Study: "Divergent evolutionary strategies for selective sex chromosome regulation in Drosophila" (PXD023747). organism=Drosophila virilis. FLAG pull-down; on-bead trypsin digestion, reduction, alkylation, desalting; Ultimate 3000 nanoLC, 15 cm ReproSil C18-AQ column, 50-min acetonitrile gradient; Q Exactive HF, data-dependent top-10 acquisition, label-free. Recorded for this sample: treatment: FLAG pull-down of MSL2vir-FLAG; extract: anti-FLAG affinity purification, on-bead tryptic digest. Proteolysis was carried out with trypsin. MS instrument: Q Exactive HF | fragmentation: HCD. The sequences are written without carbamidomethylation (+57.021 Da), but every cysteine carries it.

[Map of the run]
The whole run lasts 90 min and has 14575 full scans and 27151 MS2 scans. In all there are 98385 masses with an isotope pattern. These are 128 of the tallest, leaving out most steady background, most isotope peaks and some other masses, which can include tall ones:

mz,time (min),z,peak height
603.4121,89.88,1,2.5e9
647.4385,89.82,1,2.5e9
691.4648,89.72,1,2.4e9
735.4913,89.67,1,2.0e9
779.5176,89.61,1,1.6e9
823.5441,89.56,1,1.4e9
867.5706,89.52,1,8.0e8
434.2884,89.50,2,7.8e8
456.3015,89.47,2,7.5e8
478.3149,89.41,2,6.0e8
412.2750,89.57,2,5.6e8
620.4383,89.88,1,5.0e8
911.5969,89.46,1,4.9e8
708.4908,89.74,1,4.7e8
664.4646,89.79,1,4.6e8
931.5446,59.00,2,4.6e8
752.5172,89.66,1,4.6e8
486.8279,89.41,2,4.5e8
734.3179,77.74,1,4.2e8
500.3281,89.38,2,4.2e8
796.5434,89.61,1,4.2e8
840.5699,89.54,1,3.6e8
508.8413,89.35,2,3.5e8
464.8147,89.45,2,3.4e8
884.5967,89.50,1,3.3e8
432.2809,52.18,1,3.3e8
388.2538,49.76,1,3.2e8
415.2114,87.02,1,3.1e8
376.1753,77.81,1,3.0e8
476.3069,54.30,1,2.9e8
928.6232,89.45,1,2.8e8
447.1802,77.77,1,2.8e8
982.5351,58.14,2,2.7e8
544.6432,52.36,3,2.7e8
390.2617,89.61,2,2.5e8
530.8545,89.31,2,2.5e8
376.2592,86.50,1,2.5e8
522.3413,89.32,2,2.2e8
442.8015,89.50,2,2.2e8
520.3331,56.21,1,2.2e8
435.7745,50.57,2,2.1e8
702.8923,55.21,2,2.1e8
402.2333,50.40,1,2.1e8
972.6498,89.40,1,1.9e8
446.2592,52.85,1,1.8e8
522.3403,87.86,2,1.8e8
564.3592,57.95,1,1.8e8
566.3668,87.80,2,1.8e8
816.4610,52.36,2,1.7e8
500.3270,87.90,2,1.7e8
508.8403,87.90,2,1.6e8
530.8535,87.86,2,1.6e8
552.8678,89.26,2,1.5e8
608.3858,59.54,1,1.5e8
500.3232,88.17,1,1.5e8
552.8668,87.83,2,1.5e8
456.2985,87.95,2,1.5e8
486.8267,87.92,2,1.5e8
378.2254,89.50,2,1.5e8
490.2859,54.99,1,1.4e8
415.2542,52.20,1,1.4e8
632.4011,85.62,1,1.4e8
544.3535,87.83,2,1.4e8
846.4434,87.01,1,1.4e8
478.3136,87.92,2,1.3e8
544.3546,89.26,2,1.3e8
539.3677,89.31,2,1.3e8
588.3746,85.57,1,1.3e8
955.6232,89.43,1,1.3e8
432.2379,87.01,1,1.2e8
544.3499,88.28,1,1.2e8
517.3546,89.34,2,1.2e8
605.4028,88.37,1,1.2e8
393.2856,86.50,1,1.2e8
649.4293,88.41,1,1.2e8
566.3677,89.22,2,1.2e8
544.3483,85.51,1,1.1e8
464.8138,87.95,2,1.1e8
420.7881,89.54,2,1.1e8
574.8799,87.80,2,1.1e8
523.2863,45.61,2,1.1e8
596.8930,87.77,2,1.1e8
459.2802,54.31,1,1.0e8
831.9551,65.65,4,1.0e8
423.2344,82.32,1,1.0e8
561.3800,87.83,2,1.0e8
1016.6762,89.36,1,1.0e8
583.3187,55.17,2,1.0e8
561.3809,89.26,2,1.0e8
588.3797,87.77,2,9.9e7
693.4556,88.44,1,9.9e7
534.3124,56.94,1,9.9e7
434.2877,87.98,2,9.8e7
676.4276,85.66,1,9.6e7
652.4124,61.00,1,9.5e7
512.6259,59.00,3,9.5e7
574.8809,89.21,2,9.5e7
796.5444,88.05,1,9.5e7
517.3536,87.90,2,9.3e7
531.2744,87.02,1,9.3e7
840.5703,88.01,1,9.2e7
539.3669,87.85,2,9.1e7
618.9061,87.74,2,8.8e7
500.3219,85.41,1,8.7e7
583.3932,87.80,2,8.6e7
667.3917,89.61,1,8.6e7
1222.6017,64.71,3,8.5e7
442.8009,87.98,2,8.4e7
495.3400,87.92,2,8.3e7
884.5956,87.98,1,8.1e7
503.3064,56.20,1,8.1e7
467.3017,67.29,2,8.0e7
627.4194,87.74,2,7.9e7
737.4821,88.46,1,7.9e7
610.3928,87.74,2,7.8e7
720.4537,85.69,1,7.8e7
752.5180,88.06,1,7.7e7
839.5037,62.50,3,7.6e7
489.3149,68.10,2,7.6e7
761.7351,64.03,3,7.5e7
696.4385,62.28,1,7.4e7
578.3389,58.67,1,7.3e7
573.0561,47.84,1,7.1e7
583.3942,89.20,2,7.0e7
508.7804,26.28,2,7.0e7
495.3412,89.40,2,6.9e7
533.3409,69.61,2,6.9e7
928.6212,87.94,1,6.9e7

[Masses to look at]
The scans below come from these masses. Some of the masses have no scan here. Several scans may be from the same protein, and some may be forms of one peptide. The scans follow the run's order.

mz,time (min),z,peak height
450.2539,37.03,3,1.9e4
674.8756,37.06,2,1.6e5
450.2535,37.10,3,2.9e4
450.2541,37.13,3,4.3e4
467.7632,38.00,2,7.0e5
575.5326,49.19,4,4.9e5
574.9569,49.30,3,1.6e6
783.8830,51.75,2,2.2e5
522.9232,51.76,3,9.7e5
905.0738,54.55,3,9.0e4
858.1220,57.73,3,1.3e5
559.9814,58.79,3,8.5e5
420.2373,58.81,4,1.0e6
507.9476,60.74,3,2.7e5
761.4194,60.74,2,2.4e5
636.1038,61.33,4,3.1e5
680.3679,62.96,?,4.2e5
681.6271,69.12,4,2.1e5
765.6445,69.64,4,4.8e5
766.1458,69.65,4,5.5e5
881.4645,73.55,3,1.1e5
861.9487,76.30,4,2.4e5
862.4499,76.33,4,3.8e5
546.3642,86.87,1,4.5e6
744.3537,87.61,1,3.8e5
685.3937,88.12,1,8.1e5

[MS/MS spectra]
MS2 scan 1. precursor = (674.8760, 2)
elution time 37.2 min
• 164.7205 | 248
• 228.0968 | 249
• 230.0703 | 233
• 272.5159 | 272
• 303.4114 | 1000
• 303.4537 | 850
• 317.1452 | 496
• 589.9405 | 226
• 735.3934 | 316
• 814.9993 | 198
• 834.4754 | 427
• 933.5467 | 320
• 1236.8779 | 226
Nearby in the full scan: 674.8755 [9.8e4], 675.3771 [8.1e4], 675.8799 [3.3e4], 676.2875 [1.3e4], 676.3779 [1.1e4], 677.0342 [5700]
Explained peaks: 735.3934 -> y7, 834.4754 -> y8 +V, 933.5467 -> y9 +V, 317.1452 -> b4, 228.0968 -> b3-H2O
Shortlist: {"SSAAVVVSSKQASK": "fairly confident, 90%"}
Protein: Cytokine-like nuclear factor N-PAC (Dvir\GJ17926, A0A0Q9WAA1)

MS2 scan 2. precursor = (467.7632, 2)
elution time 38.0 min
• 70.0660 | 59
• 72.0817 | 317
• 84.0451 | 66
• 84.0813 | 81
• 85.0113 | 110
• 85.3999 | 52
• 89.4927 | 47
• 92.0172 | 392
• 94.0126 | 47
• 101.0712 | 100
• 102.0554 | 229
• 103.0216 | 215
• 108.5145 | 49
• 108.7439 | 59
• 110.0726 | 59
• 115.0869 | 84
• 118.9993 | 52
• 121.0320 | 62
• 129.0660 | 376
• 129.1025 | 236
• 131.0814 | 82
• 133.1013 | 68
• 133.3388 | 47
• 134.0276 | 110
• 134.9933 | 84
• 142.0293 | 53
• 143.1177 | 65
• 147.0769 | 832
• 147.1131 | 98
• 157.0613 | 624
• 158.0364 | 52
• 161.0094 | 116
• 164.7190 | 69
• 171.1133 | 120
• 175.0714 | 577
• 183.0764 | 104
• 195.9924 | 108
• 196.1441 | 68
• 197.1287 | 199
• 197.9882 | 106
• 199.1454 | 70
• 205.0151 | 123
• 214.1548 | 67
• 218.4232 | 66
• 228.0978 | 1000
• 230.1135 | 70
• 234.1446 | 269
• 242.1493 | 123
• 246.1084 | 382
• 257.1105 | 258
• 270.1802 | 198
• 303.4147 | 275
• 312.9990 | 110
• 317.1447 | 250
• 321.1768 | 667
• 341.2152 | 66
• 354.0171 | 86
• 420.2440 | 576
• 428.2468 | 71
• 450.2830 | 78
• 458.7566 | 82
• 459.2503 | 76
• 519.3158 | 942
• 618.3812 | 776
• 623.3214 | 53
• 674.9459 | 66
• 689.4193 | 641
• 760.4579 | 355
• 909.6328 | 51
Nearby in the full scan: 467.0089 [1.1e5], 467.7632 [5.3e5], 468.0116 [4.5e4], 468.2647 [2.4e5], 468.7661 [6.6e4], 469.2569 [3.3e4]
Relative to scan 1, this peptide measures about 414.23 Da lighter. Recurring here: scan 1's b4. Shifted by that mass: that scan's y7 to 321.1768 (y3 here), y8 to 420.2440 (y4 here), y9 to 519.3158 (y5 here).
Explained peaks: 147.1131 -> y1 +K, 234.1446 -> y2 +S, 321.1768 -> y3 +S, 420.2440 -> y4 +V, 519.3158 -> y5 +V, 618.3812 -> y6 +V, 689.4193 -> y7 +A, 760.4579 -> y8 +A, 175.0714 -> b2 +SS, 246.1084 -> b3 +A, 317.1447 -> b4 +A, 129.1025 -> y1-H2O, 157.0613 -> b2-H2O, 228.0978 -> b3-H2O, 147.0769 -> a2, 458.7566 -> precursor-H2O^2, 459.2503 -> precursor-NH3^2, 143.1177 -> internal-AV-CO, 171.1133 -> internal-AV, 199.1454 -> internal-VV, 230.1135 -> internal-SAA, 242.1493 -> internal-AAV, 270.1802 -> internal-AVV, 72.0817 -> immonium V, 84.0813 -> immonium K-NH3
Shortlist: {"SSAAVVVSSK": "confident, 99%"}
Protein: Cytokine-like nuclear factor N-PAC (Dvir\GJ17926, A0A0Q9WAA1)

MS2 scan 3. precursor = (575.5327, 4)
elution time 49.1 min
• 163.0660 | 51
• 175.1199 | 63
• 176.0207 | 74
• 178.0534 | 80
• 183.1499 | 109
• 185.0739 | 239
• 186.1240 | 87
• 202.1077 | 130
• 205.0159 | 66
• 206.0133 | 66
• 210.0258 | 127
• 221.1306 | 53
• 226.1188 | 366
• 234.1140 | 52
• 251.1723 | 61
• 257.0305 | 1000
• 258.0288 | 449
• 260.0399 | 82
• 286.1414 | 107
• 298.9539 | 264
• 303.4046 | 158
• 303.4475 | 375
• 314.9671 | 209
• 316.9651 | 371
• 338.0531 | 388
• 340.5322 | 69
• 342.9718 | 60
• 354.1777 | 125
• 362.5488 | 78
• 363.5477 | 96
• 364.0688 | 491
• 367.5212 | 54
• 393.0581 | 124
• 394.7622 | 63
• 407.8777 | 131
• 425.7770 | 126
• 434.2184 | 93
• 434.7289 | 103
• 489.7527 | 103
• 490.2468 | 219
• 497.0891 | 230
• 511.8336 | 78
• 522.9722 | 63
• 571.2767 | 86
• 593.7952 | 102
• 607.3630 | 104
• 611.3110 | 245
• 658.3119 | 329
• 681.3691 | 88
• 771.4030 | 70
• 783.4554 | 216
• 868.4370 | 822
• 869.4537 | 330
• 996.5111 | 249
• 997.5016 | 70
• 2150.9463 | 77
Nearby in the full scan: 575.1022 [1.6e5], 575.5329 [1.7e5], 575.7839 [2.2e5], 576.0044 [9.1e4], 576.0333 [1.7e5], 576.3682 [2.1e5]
Explained peaks: 175.1199 -> y1 +R, 434.2184 -> y3 +MQ, 571.2767 -> y4 +H, 286.1414 -> y4^2, 658.3119 -> y5 +S, 771.4030 -> y6 +L, 868.4370 -> y7 +P, 434.7289 -> y7^2, 996.5111 -> y8 +Q, 611.3110 -> y10^2 +PQ, 407.8777 -> y10^3, 186.1240 -> b2 +GK, 489.7527 -> y8-H2O^2, 490.2468 -> y8-NH3^2, 354.1777 -> internal-PQQ
Shortlist: {"GKEMAKGDFNPQQPLSHMQR": "fairly confident, 90%"}
Protein: Cytokine-like nuclear factor N-PAC (Dvir\GJ17926, A0A0Q9WAA1)

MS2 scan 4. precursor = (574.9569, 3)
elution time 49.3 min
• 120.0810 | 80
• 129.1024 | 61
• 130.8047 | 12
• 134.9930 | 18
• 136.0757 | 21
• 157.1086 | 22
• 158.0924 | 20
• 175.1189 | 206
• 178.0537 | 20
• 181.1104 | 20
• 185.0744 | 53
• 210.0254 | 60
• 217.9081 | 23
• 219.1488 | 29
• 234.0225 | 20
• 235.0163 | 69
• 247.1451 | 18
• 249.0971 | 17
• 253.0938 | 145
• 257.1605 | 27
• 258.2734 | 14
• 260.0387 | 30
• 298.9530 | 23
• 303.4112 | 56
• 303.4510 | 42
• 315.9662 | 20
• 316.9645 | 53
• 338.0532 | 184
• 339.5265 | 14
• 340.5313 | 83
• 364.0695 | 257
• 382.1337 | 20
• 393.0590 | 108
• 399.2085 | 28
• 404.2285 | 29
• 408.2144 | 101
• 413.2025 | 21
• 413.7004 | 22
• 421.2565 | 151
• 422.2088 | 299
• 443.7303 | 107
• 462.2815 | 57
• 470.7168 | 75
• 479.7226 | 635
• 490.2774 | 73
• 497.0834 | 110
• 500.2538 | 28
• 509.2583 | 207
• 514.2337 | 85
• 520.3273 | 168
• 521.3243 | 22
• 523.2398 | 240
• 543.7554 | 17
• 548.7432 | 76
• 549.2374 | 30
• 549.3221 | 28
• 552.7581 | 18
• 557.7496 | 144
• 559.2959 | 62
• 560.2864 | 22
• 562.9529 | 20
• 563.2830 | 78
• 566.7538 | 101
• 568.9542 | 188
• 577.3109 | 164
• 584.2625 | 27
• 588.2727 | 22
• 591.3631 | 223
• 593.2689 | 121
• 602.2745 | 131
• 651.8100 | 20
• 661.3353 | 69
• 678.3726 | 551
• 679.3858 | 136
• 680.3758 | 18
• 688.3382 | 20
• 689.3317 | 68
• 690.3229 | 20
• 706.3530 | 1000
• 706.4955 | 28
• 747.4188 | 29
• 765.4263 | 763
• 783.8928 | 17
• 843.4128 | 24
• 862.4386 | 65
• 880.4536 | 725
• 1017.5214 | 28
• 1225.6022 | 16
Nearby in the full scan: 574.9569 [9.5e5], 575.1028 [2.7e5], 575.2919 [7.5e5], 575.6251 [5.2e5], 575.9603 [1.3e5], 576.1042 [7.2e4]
Explained peaks: 175.1189 -> y1 +R, 421.2565 -> y3 +FV, 520.3273 -> y4 +V, 591.3631 -> y5 +A, 765.4263 -> y7 +SS, 880.4536 -> y8 +D, 1017.5214 -> y9 +H, 509.2583 -> y9^2, 490.2774 -> b4, 577.3109 -> b5 +S, 706.3530 -> b6 +E, 843.4128 -> b7 +H, 422.2088 -> b7^2, 479.7226 -> b8^2 +D, 523.2398 -> b9^2 +S, 566.7538 -> b10^2 +S, 602.2745 -> b11^2 +A, 651.8100 -> b12^2 +V, 157.1086 -> y1-H2O, 158.0924 -> y1-NH3, 257.1605 -> y2-NH3, 404.2285 -> y3-NH3, 747.4188 -> y7-H2O, 862.4386 -> y8-H2O, 500.2538 -> y9-H2O^2, 690.3229 -> y12-NH3^2, 559.2959 -> b5-H2O, 560.2864 -> b5-NH3, 688.3382 -> b6-H2O, 689.3317 -> b6-NH3, 413.2025 -> b7-H2O^2, 413.7004 -> b7-NH3^2, 470.7168 -> b8-H2O^2, 514.2337 -> b9-H2O^2, 557.7496 -> b10-H2O^2, 593.2689 -> b11-H2O^2, 462.2815 -> a4, 568.9542 -> precursor-H2O^3, 219.1488 -> internal-VF-CO, 247.1451 -> internal-VF, 253.0938 -> internal-HD, 382.1337 -> internal-EHD, 120.0810 -> immonium F, 136.0757 -> immonium Y
Shortlist: {"RLGYSEHDSSAVFVR": "confident, 99%"}
Protein: Cytokine-like nuclear factor N-PAC (Dvir\GJ17926, A0A0Q9WAA1)

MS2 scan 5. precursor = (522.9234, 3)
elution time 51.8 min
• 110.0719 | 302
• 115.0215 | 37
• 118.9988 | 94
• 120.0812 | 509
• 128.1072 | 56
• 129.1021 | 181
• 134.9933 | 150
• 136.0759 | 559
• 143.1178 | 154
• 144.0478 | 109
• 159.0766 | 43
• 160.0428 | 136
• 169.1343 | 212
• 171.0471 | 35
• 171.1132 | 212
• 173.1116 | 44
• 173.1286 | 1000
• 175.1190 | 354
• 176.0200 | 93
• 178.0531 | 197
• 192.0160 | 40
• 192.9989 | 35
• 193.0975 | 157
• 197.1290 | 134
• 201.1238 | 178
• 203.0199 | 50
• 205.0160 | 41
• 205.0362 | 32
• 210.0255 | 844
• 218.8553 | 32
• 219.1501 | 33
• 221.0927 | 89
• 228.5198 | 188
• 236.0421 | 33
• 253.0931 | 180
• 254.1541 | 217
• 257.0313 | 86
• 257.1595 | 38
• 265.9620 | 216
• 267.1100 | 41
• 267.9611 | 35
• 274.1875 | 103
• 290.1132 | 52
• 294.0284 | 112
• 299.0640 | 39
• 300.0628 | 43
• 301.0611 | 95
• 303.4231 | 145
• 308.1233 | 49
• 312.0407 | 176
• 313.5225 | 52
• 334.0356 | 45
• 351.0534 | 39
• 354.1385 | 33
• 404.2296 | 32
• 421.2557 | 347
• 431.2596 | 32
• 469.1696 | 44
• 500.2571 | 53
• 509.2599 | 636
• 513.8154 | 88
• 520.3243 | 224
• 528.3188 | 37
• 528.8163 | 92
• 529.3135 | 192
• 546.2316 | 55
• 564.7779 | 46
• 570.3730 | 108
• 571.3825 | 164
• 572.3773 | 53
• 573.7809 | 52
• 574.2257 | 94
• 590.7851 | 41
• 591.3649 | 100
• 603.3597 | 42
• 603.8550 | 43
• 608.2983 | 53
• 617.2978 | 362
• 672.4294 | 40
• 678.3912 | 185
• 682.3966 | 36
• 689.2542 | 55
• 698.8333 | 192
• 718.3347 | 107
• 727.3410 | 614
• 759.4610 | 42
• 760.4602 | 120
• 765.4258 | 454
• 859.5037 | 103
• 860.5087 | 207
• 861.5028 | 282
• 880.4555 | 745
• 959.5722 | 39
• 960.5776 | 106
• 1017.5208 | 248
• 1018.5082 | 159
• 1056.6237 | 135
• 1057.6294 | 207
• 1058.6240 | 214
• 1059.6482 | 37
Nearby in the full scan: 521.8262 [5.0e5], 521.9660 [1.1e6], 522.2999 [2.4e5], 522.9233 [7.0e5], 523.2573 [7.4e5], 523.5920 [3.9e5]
Relative to scan 4, the neutral mass is about 156.10 Da lighter. Recurring here: that scan's y1, y3, y4, y5, y7, y8, y9 and y9^2.
Explained peaks: 175.1190 -> y1 +R, 274.1875 -> y2 +V, 421.2557 -> y3 +F, 520.3243 -> y4 +V, 591.3649 -> y5 +A, 678.3912 -> y6 +S, 765.4258 -> y7 +S, 880.4555 -> y8 +D, 1017.5208 -> y9 +H, 509.2599 -> y9^2, 573.7809 -> y10^2 +E, 617.2978 -> y11^2 +S, 698.8333 -> y12^2 +Y, 727.3410 -> y13^2 +G, 171.1132 -> b2 +LG, 257.1595 -> y2-NH3, 404.2296 -> y3-NH3, 500.2571 -> y9-H2O^2, 564.7779 -> y10-H2O^2, 608.2983 -> y11-H2O^2, 718.3347 -> y13-H2O^2, 143.1178 -> a2, 159.0766 -> internal-SA, 193.0975 -> internal-GY-CO, 221.0927 -> internal-GY, 253.0931 -> internal-HD, 267.1100 -> internal-EH, 290.1132 -> internal-GYS-H2O, 308.1233 -> internal-GYS, 354.1385 -> internal-SEH, 469.1696 -> internal-SEHD, 110.0719 -> immonium H, 120.0812 -> immonium F, 136.0759 -> immonium Y
Shortlist: {"LGYSEHDSSAVFVR": "confident, 99%"}
Protein: Cytokine-like nuclear factor N-PAC (Dvir\GJ17926, A0A0Q9WAA1)

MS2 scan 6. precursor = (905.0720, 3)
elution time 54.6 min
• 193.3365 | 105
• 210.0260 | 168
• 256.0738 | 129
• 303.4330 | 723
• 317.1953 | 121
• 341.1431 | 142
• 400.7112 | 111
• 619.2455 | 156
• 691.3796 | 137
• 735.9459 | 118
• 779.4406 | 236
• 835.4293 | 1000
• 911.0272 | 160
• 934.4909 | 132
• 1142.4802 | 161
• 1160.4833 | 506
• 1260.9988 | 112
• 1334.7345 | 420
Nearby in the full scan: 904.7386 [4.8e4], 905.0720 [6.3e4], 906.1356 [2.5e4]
Explained peaks: 317.1953 -> y3 +AAR, 691.3796 -> y7, 835.4293 -> y9 +GS, 934.4909 -> y10 +V, 1160.4833 -> b11, 1142.4802 -> b11-H2O
Shortlist: {"AASGELDHYESPGADYDVGSSSSLAAR at M+1": "tentative, 60%", "another sequence or form": "tentative, 40%"}
Protein: Cytokine-like nuclear factor N-PAC (Dvir\GJ17926, A0A0Q9WAA1), if the peptide is right

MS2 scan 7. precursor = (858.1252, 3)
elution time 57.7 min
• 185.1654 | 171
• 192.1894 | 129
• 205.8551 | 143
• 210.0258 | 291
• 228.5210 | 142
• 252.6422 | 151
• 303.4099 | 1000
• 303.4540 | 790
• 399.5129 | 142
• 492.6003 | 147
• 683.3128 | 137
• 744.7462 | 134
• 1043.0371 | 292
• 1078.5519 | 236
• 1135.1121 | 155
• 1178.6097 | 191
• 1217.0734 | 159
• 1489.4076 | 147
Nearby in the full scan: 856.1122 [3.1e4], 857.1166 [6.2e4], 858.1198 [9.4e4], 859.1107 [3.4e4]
Explained peaks: 1043.0371 -> y19^2, 1078.5519 -> y20^2 +A, 1135.1121 -> y21^2 +L, 1178.6097 -> y22^2 +S
Shortlist: {"SKSLAGNEENAAVILIQSNATERR at M+1": "tentative, 60%", "another sequence or form": "tentative, 40%"}
Protein: Uncharacterized protein, isoform A (Dvir\GJ23193, B4M079), if the peptide is right

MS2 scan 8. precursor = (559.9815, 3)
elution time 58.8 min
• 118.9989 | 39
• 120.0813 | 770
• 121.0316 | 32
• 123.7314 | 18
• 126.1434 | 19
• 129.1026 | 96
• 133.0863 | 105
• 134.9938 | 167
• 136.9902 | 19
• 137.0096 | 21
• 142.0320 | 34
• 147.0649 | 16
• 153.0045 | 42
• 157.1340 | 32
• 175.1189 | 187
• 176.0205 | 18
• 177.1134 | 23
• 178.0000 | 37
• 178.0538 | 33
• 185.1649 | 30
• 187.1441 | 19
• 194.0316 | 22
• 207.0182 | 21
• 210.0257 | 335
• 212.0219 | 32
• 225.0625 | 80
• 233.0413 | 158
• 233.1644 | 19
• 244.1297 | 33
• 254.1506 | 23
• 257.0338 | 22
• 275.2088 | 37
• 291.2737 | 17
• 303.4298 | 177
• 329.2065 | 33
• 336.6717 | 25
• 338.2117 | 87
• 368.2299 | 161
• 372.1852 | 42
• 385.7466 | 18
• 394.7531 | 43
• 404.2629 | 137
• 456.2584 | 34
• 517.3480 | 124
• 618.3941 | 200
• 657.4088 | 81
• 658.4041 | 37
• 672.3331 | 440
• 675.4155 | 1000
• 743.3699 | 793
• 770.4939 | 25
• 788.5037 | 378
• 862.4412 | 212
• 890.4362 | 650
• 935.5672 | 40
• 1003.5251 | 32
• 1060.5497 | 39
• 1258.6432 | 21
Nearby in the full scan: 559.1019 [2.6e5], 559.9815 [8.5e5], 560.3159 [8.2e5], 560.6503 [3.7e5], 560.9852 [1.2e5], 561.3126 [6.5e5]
Explained peaks: 175.1189 -> y1 +R, 404.2629 -> y3 +TK, 517.3480 -> y4 +L, 618.3941 -> y5 +T, 675.4155 -> y6 +G, 338.2117 -> y6^2, 788.5037 -> y7 +L, 394.7531 -> y7^2, 935.5672 -> y8 +F, 456.2584 -> b4, 672.3331 -> b6 +TD, 336.6717 -> b6^2, 743.3699 -> b7 +A, 372.1852 -> b7^2, 890.4362 -> b8 +F, 1003.5251 -> b9 +L, 1060.5497 -> b10 +G, 657.4088 -> y6-H2O, 329.2065 -> y6-H2O^2, 770.4939 -> y7-H2O, 385.7466 -> y7-H2O^2, 862.4412 -> a8, 120.0813 -> immonium F
Shortlist: {"ARIDTDAFLGTLTKR": "confident, 99%"}
Protein: Cytokine-like nuclear factor N-PAC (Dvir\GJ17926, A0A0Q9WAA1)

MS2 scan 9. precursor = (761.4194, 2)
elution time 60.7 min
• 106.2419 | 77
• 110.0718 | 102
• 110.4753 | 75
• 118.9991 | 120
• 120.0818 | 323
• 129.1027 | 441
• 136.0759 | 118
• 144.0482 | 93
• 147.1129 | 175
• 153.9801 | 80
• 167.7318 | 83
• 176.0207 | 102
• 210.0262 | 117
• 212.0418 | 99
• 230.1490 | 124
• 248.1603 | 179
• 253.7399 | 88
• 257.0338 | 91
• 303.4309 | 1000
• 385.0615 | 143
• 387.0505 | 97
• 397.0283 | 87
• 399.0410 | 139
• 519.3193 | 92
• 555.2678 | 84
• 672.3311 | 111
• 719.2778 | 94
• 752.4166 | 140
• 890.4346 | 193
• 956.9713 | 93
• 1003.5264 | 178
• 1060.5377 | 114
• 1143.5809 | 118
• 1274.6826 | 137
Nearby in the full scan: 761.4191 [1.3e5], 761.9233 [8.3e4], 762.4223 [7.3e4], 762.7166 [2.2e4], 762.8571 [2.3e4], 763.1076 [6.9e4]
Compared with scan 8, this peptide measures about 156.10 Da lighter. Recurring here: that scan's b6, b8, b9 and b10. Shifted by that mass: that scan's y3 to 248.1603 (y2 here), y6 to 519.3193 (y5 here).
Explained peaks: 147.1129 -> y1 +K, 248.1603 -> y2 +T, 519.3193 -> y5 +GTL, 672.3311 -> b6, 890.4346 -> b8 +AF, 1003.5264 -> b9 +L, 1060.5377 -> b10 +G, 1274.6826 -> b12 +TL, 129.1027 -> y1-H2O, 230.1490 -> y2-H2O, 1143.5809 -> b11-H2O, 752.4166 -> precursor-H2O^2, 120.0818 -> immonium F
Shortlist: {"ARIDTDAFLGTLTK": "fairly confident, 90%"}
Protein: Cytokine-like nuclear factor N-PAC (Dvir\GJ17926, A0A0Q9WAA1)

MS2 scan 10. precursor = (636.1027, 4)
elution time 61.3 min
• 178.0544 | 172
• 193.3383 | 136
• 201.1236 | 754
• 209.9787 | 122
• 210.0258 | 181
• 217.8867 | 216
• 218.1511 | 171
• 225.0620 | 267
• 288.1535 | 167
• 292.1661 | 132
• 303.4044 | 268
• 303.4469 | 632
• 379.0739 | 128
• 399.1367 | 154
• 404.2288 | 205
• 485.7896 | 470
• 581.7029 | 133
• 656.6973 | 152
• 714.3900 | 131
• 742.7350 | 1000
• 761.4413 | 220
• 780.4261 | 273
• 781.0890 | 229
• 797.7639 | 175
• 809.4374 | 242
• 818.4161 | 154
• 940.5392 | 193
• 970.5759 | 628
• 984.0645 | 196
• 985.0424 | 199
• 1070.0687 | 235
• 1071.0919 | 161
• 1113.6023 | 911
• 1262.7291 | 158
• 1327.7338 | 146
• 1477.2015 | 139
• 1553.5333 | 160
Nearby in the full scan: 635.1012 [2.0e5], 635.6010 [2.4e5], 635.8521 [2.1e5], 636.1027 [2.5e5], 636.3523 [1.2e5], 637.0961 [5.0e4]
Explained peaks: 218.1511 -> y2 +AK, 404.2288 -> y3 +W, 970.5759 -> y8, 485.7896 -> y8^2, 761.4413 -> y12^2, 940.5392 -> y15^2 +TEK, 984.0645 -> y16^2 +S, 1070.0687 -> y18^2 +GD, 1113.6023 -> y19^2 +S, 742.7350 -> y19^3, 780.4261 -> y20^3 +L, 809.4374 -> y21^3 +S, 201.1236 -> b2 +LS, 288.1535 -> internal-SLS, 292.1661 -> internal-YK
Shortlist: {"LSLSGDSTEKFIYKPKDLIWAK at M+2": "fairly confident, 90%"}
Protein: Cytokine-like nuclear factor N-PAC (Dvir\GJ17926, A0A0Q9WAA1)

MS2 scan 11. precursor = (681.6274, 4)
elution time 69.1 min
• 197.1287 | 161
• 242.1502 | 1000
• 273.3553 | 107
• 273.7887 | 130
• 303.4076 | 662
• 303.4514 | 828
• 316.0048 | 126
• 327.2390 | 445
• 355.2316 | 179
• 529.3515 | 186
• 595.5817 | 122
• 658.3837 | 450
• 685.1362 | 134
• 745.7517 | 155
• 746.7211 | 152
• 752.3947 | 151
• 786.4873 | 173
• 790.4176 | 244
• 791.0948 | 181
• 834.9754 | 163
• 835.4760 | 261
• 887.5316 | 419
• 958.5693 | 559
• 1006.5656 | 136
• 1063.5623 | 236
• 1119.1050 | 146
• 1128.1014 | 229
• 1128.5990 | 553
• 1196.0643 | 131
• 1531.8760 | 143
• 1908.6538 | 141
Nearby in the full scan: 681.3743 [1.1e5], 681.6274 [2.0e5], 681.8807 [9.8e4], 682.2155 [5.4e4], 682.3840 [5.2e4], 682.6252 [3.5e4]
Explained peaks: 529.3515 -> y4, 658.3837 -> y5 +E, 786.4873 -> y6 +K, 887.5316 -> y7 +T, 958.5693 -> y8 +A, 1531.8760 -> y13, 834.9754 -> y14^2 +H, 1063.5623 -> y18^2, 1128.1014 -> y19^2 +E, 752.3947 -> y19^3, 242.1502 -> b3 +IGA, 355.2316 -> b4 +L, 327.2390 -> a4, 835.4760 -> y14^2 isotope, 1128.5990 -> y19^2 isotope
Shortlist: {"IGALLEDNDLHFEALLATKEQLLR at M+1": "fairly confident, 90%"}
Protein: Serine/arginine repetitive matrix protein 2 (Dvir\GJ13409, B4LBE3)

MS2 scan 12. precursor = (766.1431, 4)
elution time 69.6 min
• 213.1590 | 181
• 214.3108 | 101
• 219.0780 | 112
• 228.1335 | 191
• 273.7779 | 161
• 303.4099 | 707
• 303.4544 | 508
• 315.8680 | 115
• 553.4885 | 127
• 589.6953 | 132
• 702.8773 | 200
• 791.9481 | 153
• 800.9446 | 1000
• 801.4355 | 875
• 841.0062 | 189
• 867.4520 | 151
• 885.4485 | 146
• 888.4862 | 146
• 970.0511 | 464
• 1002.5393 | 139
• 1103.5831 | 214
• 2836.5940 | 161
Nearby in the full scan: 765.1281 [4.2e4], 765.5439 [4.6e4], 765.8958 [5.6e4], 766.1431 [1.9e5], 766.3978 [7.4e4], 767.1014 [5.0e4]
Explained peaks: 888.4862 -> y7, 1002.5393 -> y8 +N, 1103.5831 -> y9 +T, 702.8773 -> y12^2 +TSI, 800.9446 -> y14^2 +PV, 213.1590 -> b2 +LV, 885.4485 -> b8, 867.4520 -> b8-H2O
Shortlist: {"LVLNMAENLDQSMPVTSITNEVFKHTK at M+2": "tentative, 55%", "LVLNMAENLDQ[Deamidated]SMPVTSITNEVFKHTK at M+1": "doubtful, 20%", "LVLN[Deamidated]MAENLDQSMPVTSITNEVFKHTK at M+1": "doubtful, 5%", "LVLNMAEN[Deamidated]LDQSMPVTSITNEVFKHTK at M+1": "doubtful, 5%"}
The 1 Da shift has two readings: isotope or deamidation.
Protein: Cytokine-like nuclear factor N-PAC (Dvir\GJ17926, A0A0Q9WAA1)

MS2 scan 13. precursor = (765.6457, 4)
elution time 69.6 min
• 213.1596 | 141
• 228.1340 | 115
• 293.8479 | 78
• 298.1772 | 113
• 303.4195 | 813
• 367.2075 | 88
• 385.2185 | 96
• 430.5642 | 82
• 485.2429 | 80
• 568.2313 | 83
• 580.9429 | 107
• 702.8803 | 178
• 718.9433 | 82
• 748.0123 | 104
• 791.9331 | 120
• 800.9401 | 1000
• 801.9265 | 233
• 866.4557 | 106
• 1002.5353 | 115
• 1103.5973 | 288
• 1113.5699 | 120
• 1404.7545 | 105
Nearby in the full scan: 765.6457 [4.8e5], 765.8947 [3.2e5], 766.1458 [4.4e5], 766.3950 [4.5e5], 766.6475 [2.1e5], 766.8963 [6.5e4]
Explained peaks: 385.2185 -> y3 +HTK, 1002.5353 -> y8, 1103.5973 -> y9 +T, 1404.7545 -> y12 +TSI, 702.8803 -> y12^2, 800.9401 -> y14^2 +PV, 866.4557 -> y15^2 +M, 213.1596 -> b2 +LV, 1113.5699 -> b10, 367.2075 -> y3-H2O, 791.9331 -> y14-H2O^2, 228.1340 -> internal-LN, 298.1772 -> internal-PVT
Shortlist: {"LVLNMAENLDQSMPVTSITNEVFKHTK": "fairly confident, 90%"}
Protein: Cytokine-like nuclear factor N-PAC (Dvir\GJ17926, A0A0Q9WAA1)

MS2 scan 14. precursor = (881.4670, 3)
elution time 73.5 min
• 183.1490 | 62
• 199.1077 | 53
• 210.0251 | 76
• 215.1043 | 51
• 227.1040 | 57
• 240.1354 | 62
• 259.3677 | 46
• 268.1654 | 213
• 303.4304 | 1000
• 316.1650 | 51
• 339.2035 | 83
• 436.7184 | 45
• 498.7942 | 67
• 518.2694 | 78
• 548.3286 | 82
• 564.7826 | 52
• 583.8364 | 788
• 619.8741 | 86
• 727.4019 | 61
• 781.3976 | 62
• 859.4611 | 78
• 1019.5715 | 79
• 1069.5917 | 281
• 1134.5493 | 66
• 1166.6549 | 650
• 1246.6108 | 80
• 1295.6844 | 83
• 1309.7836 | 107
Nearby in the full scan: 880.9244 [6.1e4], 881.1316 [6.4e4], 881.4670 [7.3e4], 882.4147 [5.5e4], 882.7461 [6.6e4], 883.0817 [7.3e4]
Explained peaks: 518.2694 -> y4, 859.4611 -> y7 +DLL, 1069.5917 -> y9 +PL, 1166.6549 -> y10 +P, 583.8364 -> y10^2, 1295.6844 -> y11 +E, 1246.6108 -> b11, 727.4019 -> y6-NH3, 199.1077 -> internal-TP, 227.1040 -> internal-EP
Shortlist: {"MKGFTPWPGMIVEPPLDLLSQQR at M+2": "fairly confident, 90%"}
Protein: Cytokine-like nuclear factor N-PAC (Dvir\GJ17926, A0A0Q9WAA1)

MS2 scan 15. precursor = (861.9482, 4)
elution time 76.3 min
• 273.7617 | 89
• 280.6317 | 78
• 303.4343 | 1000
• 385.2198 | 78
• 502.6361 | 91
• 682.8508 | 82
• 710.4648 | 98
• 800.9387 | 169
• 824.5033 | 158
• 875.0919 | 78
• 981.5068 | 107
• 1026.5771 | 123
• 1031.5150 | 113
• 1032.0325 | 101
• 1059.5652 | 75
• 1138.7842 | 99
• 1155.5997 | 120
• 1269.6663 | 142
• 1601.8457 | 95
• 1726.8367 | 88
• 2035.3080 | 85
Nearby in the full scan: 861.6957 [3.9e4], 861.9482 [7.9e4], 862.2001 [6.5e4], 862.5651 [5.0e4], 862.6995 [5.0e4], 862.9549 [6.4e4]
Explained peaks: 800.9387 -> y14^2, 1031.5150 -> y18^2, 385.2198 -> b3 +DLR, 710.4648 -> b6 +LVL, 824.5033 -> b7 +N, 1026.5771 -> b9 +MA, 1155.5997 -> b10 +E, 1269.6663 -> b11 +N
Shortlist: {"DLRLVLNMAENLDQSMPVTSITNEVFKHTK at M+1": "fairly confident, 90%"}
Protein: Cytokine-like nuclear factor N-PAC (Dvir\GJ17926, A0A0Q9WAA1)

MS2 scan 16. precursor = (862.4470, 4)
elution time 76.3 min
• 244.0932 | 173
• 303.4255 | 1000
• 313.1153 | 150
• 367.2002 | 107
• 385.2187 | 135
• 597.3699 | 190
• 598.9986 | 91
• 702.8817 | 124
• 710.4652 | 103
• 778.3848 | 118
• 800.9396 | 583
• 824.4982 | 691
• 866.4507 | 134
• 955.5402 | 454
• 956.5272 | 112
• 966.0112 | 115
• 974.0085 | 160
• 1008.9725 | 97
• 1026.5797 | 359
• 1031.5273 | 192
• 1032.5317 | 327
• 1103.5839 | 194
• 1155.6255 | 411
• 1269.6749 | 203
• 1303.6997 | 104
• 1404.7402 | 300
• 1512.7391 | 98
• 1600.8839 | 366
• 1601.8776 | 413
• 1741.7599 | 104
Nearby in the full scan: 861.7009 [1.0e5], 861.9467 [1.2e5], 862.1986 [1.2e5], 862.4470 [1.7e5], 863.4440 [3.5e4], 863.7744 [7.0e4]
Explained peaks: 1103.5839 -> y9, 1303.6997 -> y11 +SI, 1404.7402 -> y12 +T, 702.8817 -> y12^2, 1600.8839 -> y14 +PV, 800.9396 -> y14^2, 866.4507 -> y15^2 +M, 974.0085 -> y17^2 +QS, 1031.5273 -> y18^2 +D, 385.2187 -> b3 +DLR, 597.3699 -> b5 +LV, 710.4652 -> b6 +L, 824.4982 -> b7 +N, 955.5402 -> b8 +M, 1026.5797 -> b9 +A, 1155.6255 -> b10 +E, 1269.6749 -> b11 +N, 244.0932 -> internal-EN, 1601.8776 -> y14 isotope
Shortlist: {"DLRLVLNMAENLDQSMPVTSITNEVFKHTK at M+3": "fairly confident, 90%", "DLRLVLNMAEN[Deamidated]LDQSMPVTSITNEVFKHTK at M+2": "doubtful, 5%"}
The 1 Da shift has two readings: isotope or deamidation.
Protein: Cytokine-like nuclear factor N-PAC (Dvir\GJ17926, A0A0Q9WAA1)

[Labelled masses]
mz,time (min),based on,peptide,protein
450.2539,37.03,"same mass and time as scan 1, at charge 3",SSAAVVVSSKQASK,Cytokine-like nuclear factor N-PAC (A0A0Q9WAA1)
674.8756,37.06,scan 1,SSAAVVVSSKQASK,Cytokine-like nuclear factor N-PAC (A0A0Q9WAA1)
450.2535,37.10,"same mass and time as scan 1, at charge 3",SSAAVVVSSKQASK,Cytokine-like nuclear factor N-PAC (A0A0Q9WAA1)
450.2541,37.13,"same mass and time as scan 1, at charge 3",SSAAVVVSSKQASK,Cytokine-like nuclear factor N-PAC (A0A0Q9WAA1)
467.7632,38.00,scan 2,SSAAVVVSSK,Cytokine-like nuclear factor N-PAC (A0A0Q9WAA1)
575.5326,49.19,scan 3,GKEMAKGDFNPQQPLSHMQR,Cytokine-like nuclear factor N-PAC (A0A0Q9WAA1)
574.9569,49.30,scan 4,RLGYSEHDSSAVFVR,Cytokine-like nuclear factor N-PAC (A0A0Q9WAA1)
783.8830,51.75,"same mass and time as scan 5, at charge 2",LGYSEHDSSAVFVR,Cytokine-like nuclear factor N-PAC (A0A0Q9WAA1)
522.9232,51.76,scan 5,LGYSEHDSSAVFVR,Cytokine-like nuclear factor N-PAC (A0A0Q9WAA1)
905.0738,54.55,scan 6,AASGELDHYESPGADYDVGSSSSLAAR at M+1 (uncertain),"Cytokine-like nuclear factor N-PAC (A0A0Q9WAA1), if the peptide is right"
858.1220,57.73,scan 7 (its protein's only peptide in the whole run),SKSLAGNEENAAVILIQSNATERR at M+1 (uncertain),"Uncharacterized protein, isoform A (B4M079), if the peptide is right (rests on one peptide)"
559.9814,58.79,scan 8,ARIDTDAFLGTLTKR,Cytokine-like nuclear factor N-PAC (A0A0Q9WAA1)
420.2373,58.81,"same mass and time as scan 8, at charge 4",ARIDTDAFLGTLTKR,Cytokine-like nuclear factor N-PAC (A0A0Q9WAA1)
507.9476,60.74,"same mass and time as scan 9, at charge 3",ARIDTDAFLGTLTK,Cytokine-like nuclear factor N-PAC (A0A0Q9WAA1)
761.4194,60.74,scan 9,ARIDTDAFLGTLTK,Cytokine-like nuclear factor N-PAC (A0A0Q9WAA1)
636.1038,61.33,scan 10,LSLSGDSTEKFIYKPKDLIWAK at M+2,Cytokine-like nuclear factor N-PAC (A0A0Q9WAA1)
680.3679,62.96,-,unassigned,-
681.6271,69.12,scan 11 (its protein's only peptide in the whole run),IGALLEDNDLHFEALLATKEQLLR at M+1,Serine/arginine repetitive matrix protein 2 (B4LBE3) (rests on one peptide)
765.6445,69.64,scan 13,LVLNMAENLDQSMPVTSITNEVFKHTK,Cytokine-like nuclear factor N-PAC (A0A0Q9WAA1)
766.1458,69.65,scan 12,LVLNMAENLDQSMPVTSITNEVFKHTK at M+2 (uncertain),Cytokine-like nuclear factor N-PAC (A0A0Q9WAA1)
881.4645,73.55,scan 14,MKGFTPWPGMIVEPPLDLLSQQR at M+2,Cytokine-like nuclear factor N-PAC (A0A0Q9WAA1)
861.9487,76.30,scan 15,DLRLVLNMAENLDQSMPVTSITNEVFKHTK at M+1,Cytokine-like nuclear factor N-PAC (A0A0Q9WAA1)
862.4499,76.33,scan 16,DLRLVLNMAENLDQSMPVTSITNEVFKHTK at M+3,Cytokine-like nuclear factor N-PAC (A0A0Q9WAA1)
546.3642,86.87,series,"probably a PEG-type polymer or detergent, one of a series with steps of C2H4O",-
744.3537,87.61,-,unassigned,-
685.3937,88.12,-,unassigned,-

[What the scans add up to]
- Scans 1, 2, 3, 4, 5, 8, 9, 10, 12, 13, 14, 15 and 16: 11 peptides of Cytokine-like nuclear factor N-PAC (Dvir\GJ17926, A0A0Q9WAA1). These scans cover residues 7-51, 202-215, 274-288 and 548-612 of its 615 residues. Scan 6 may belong here too.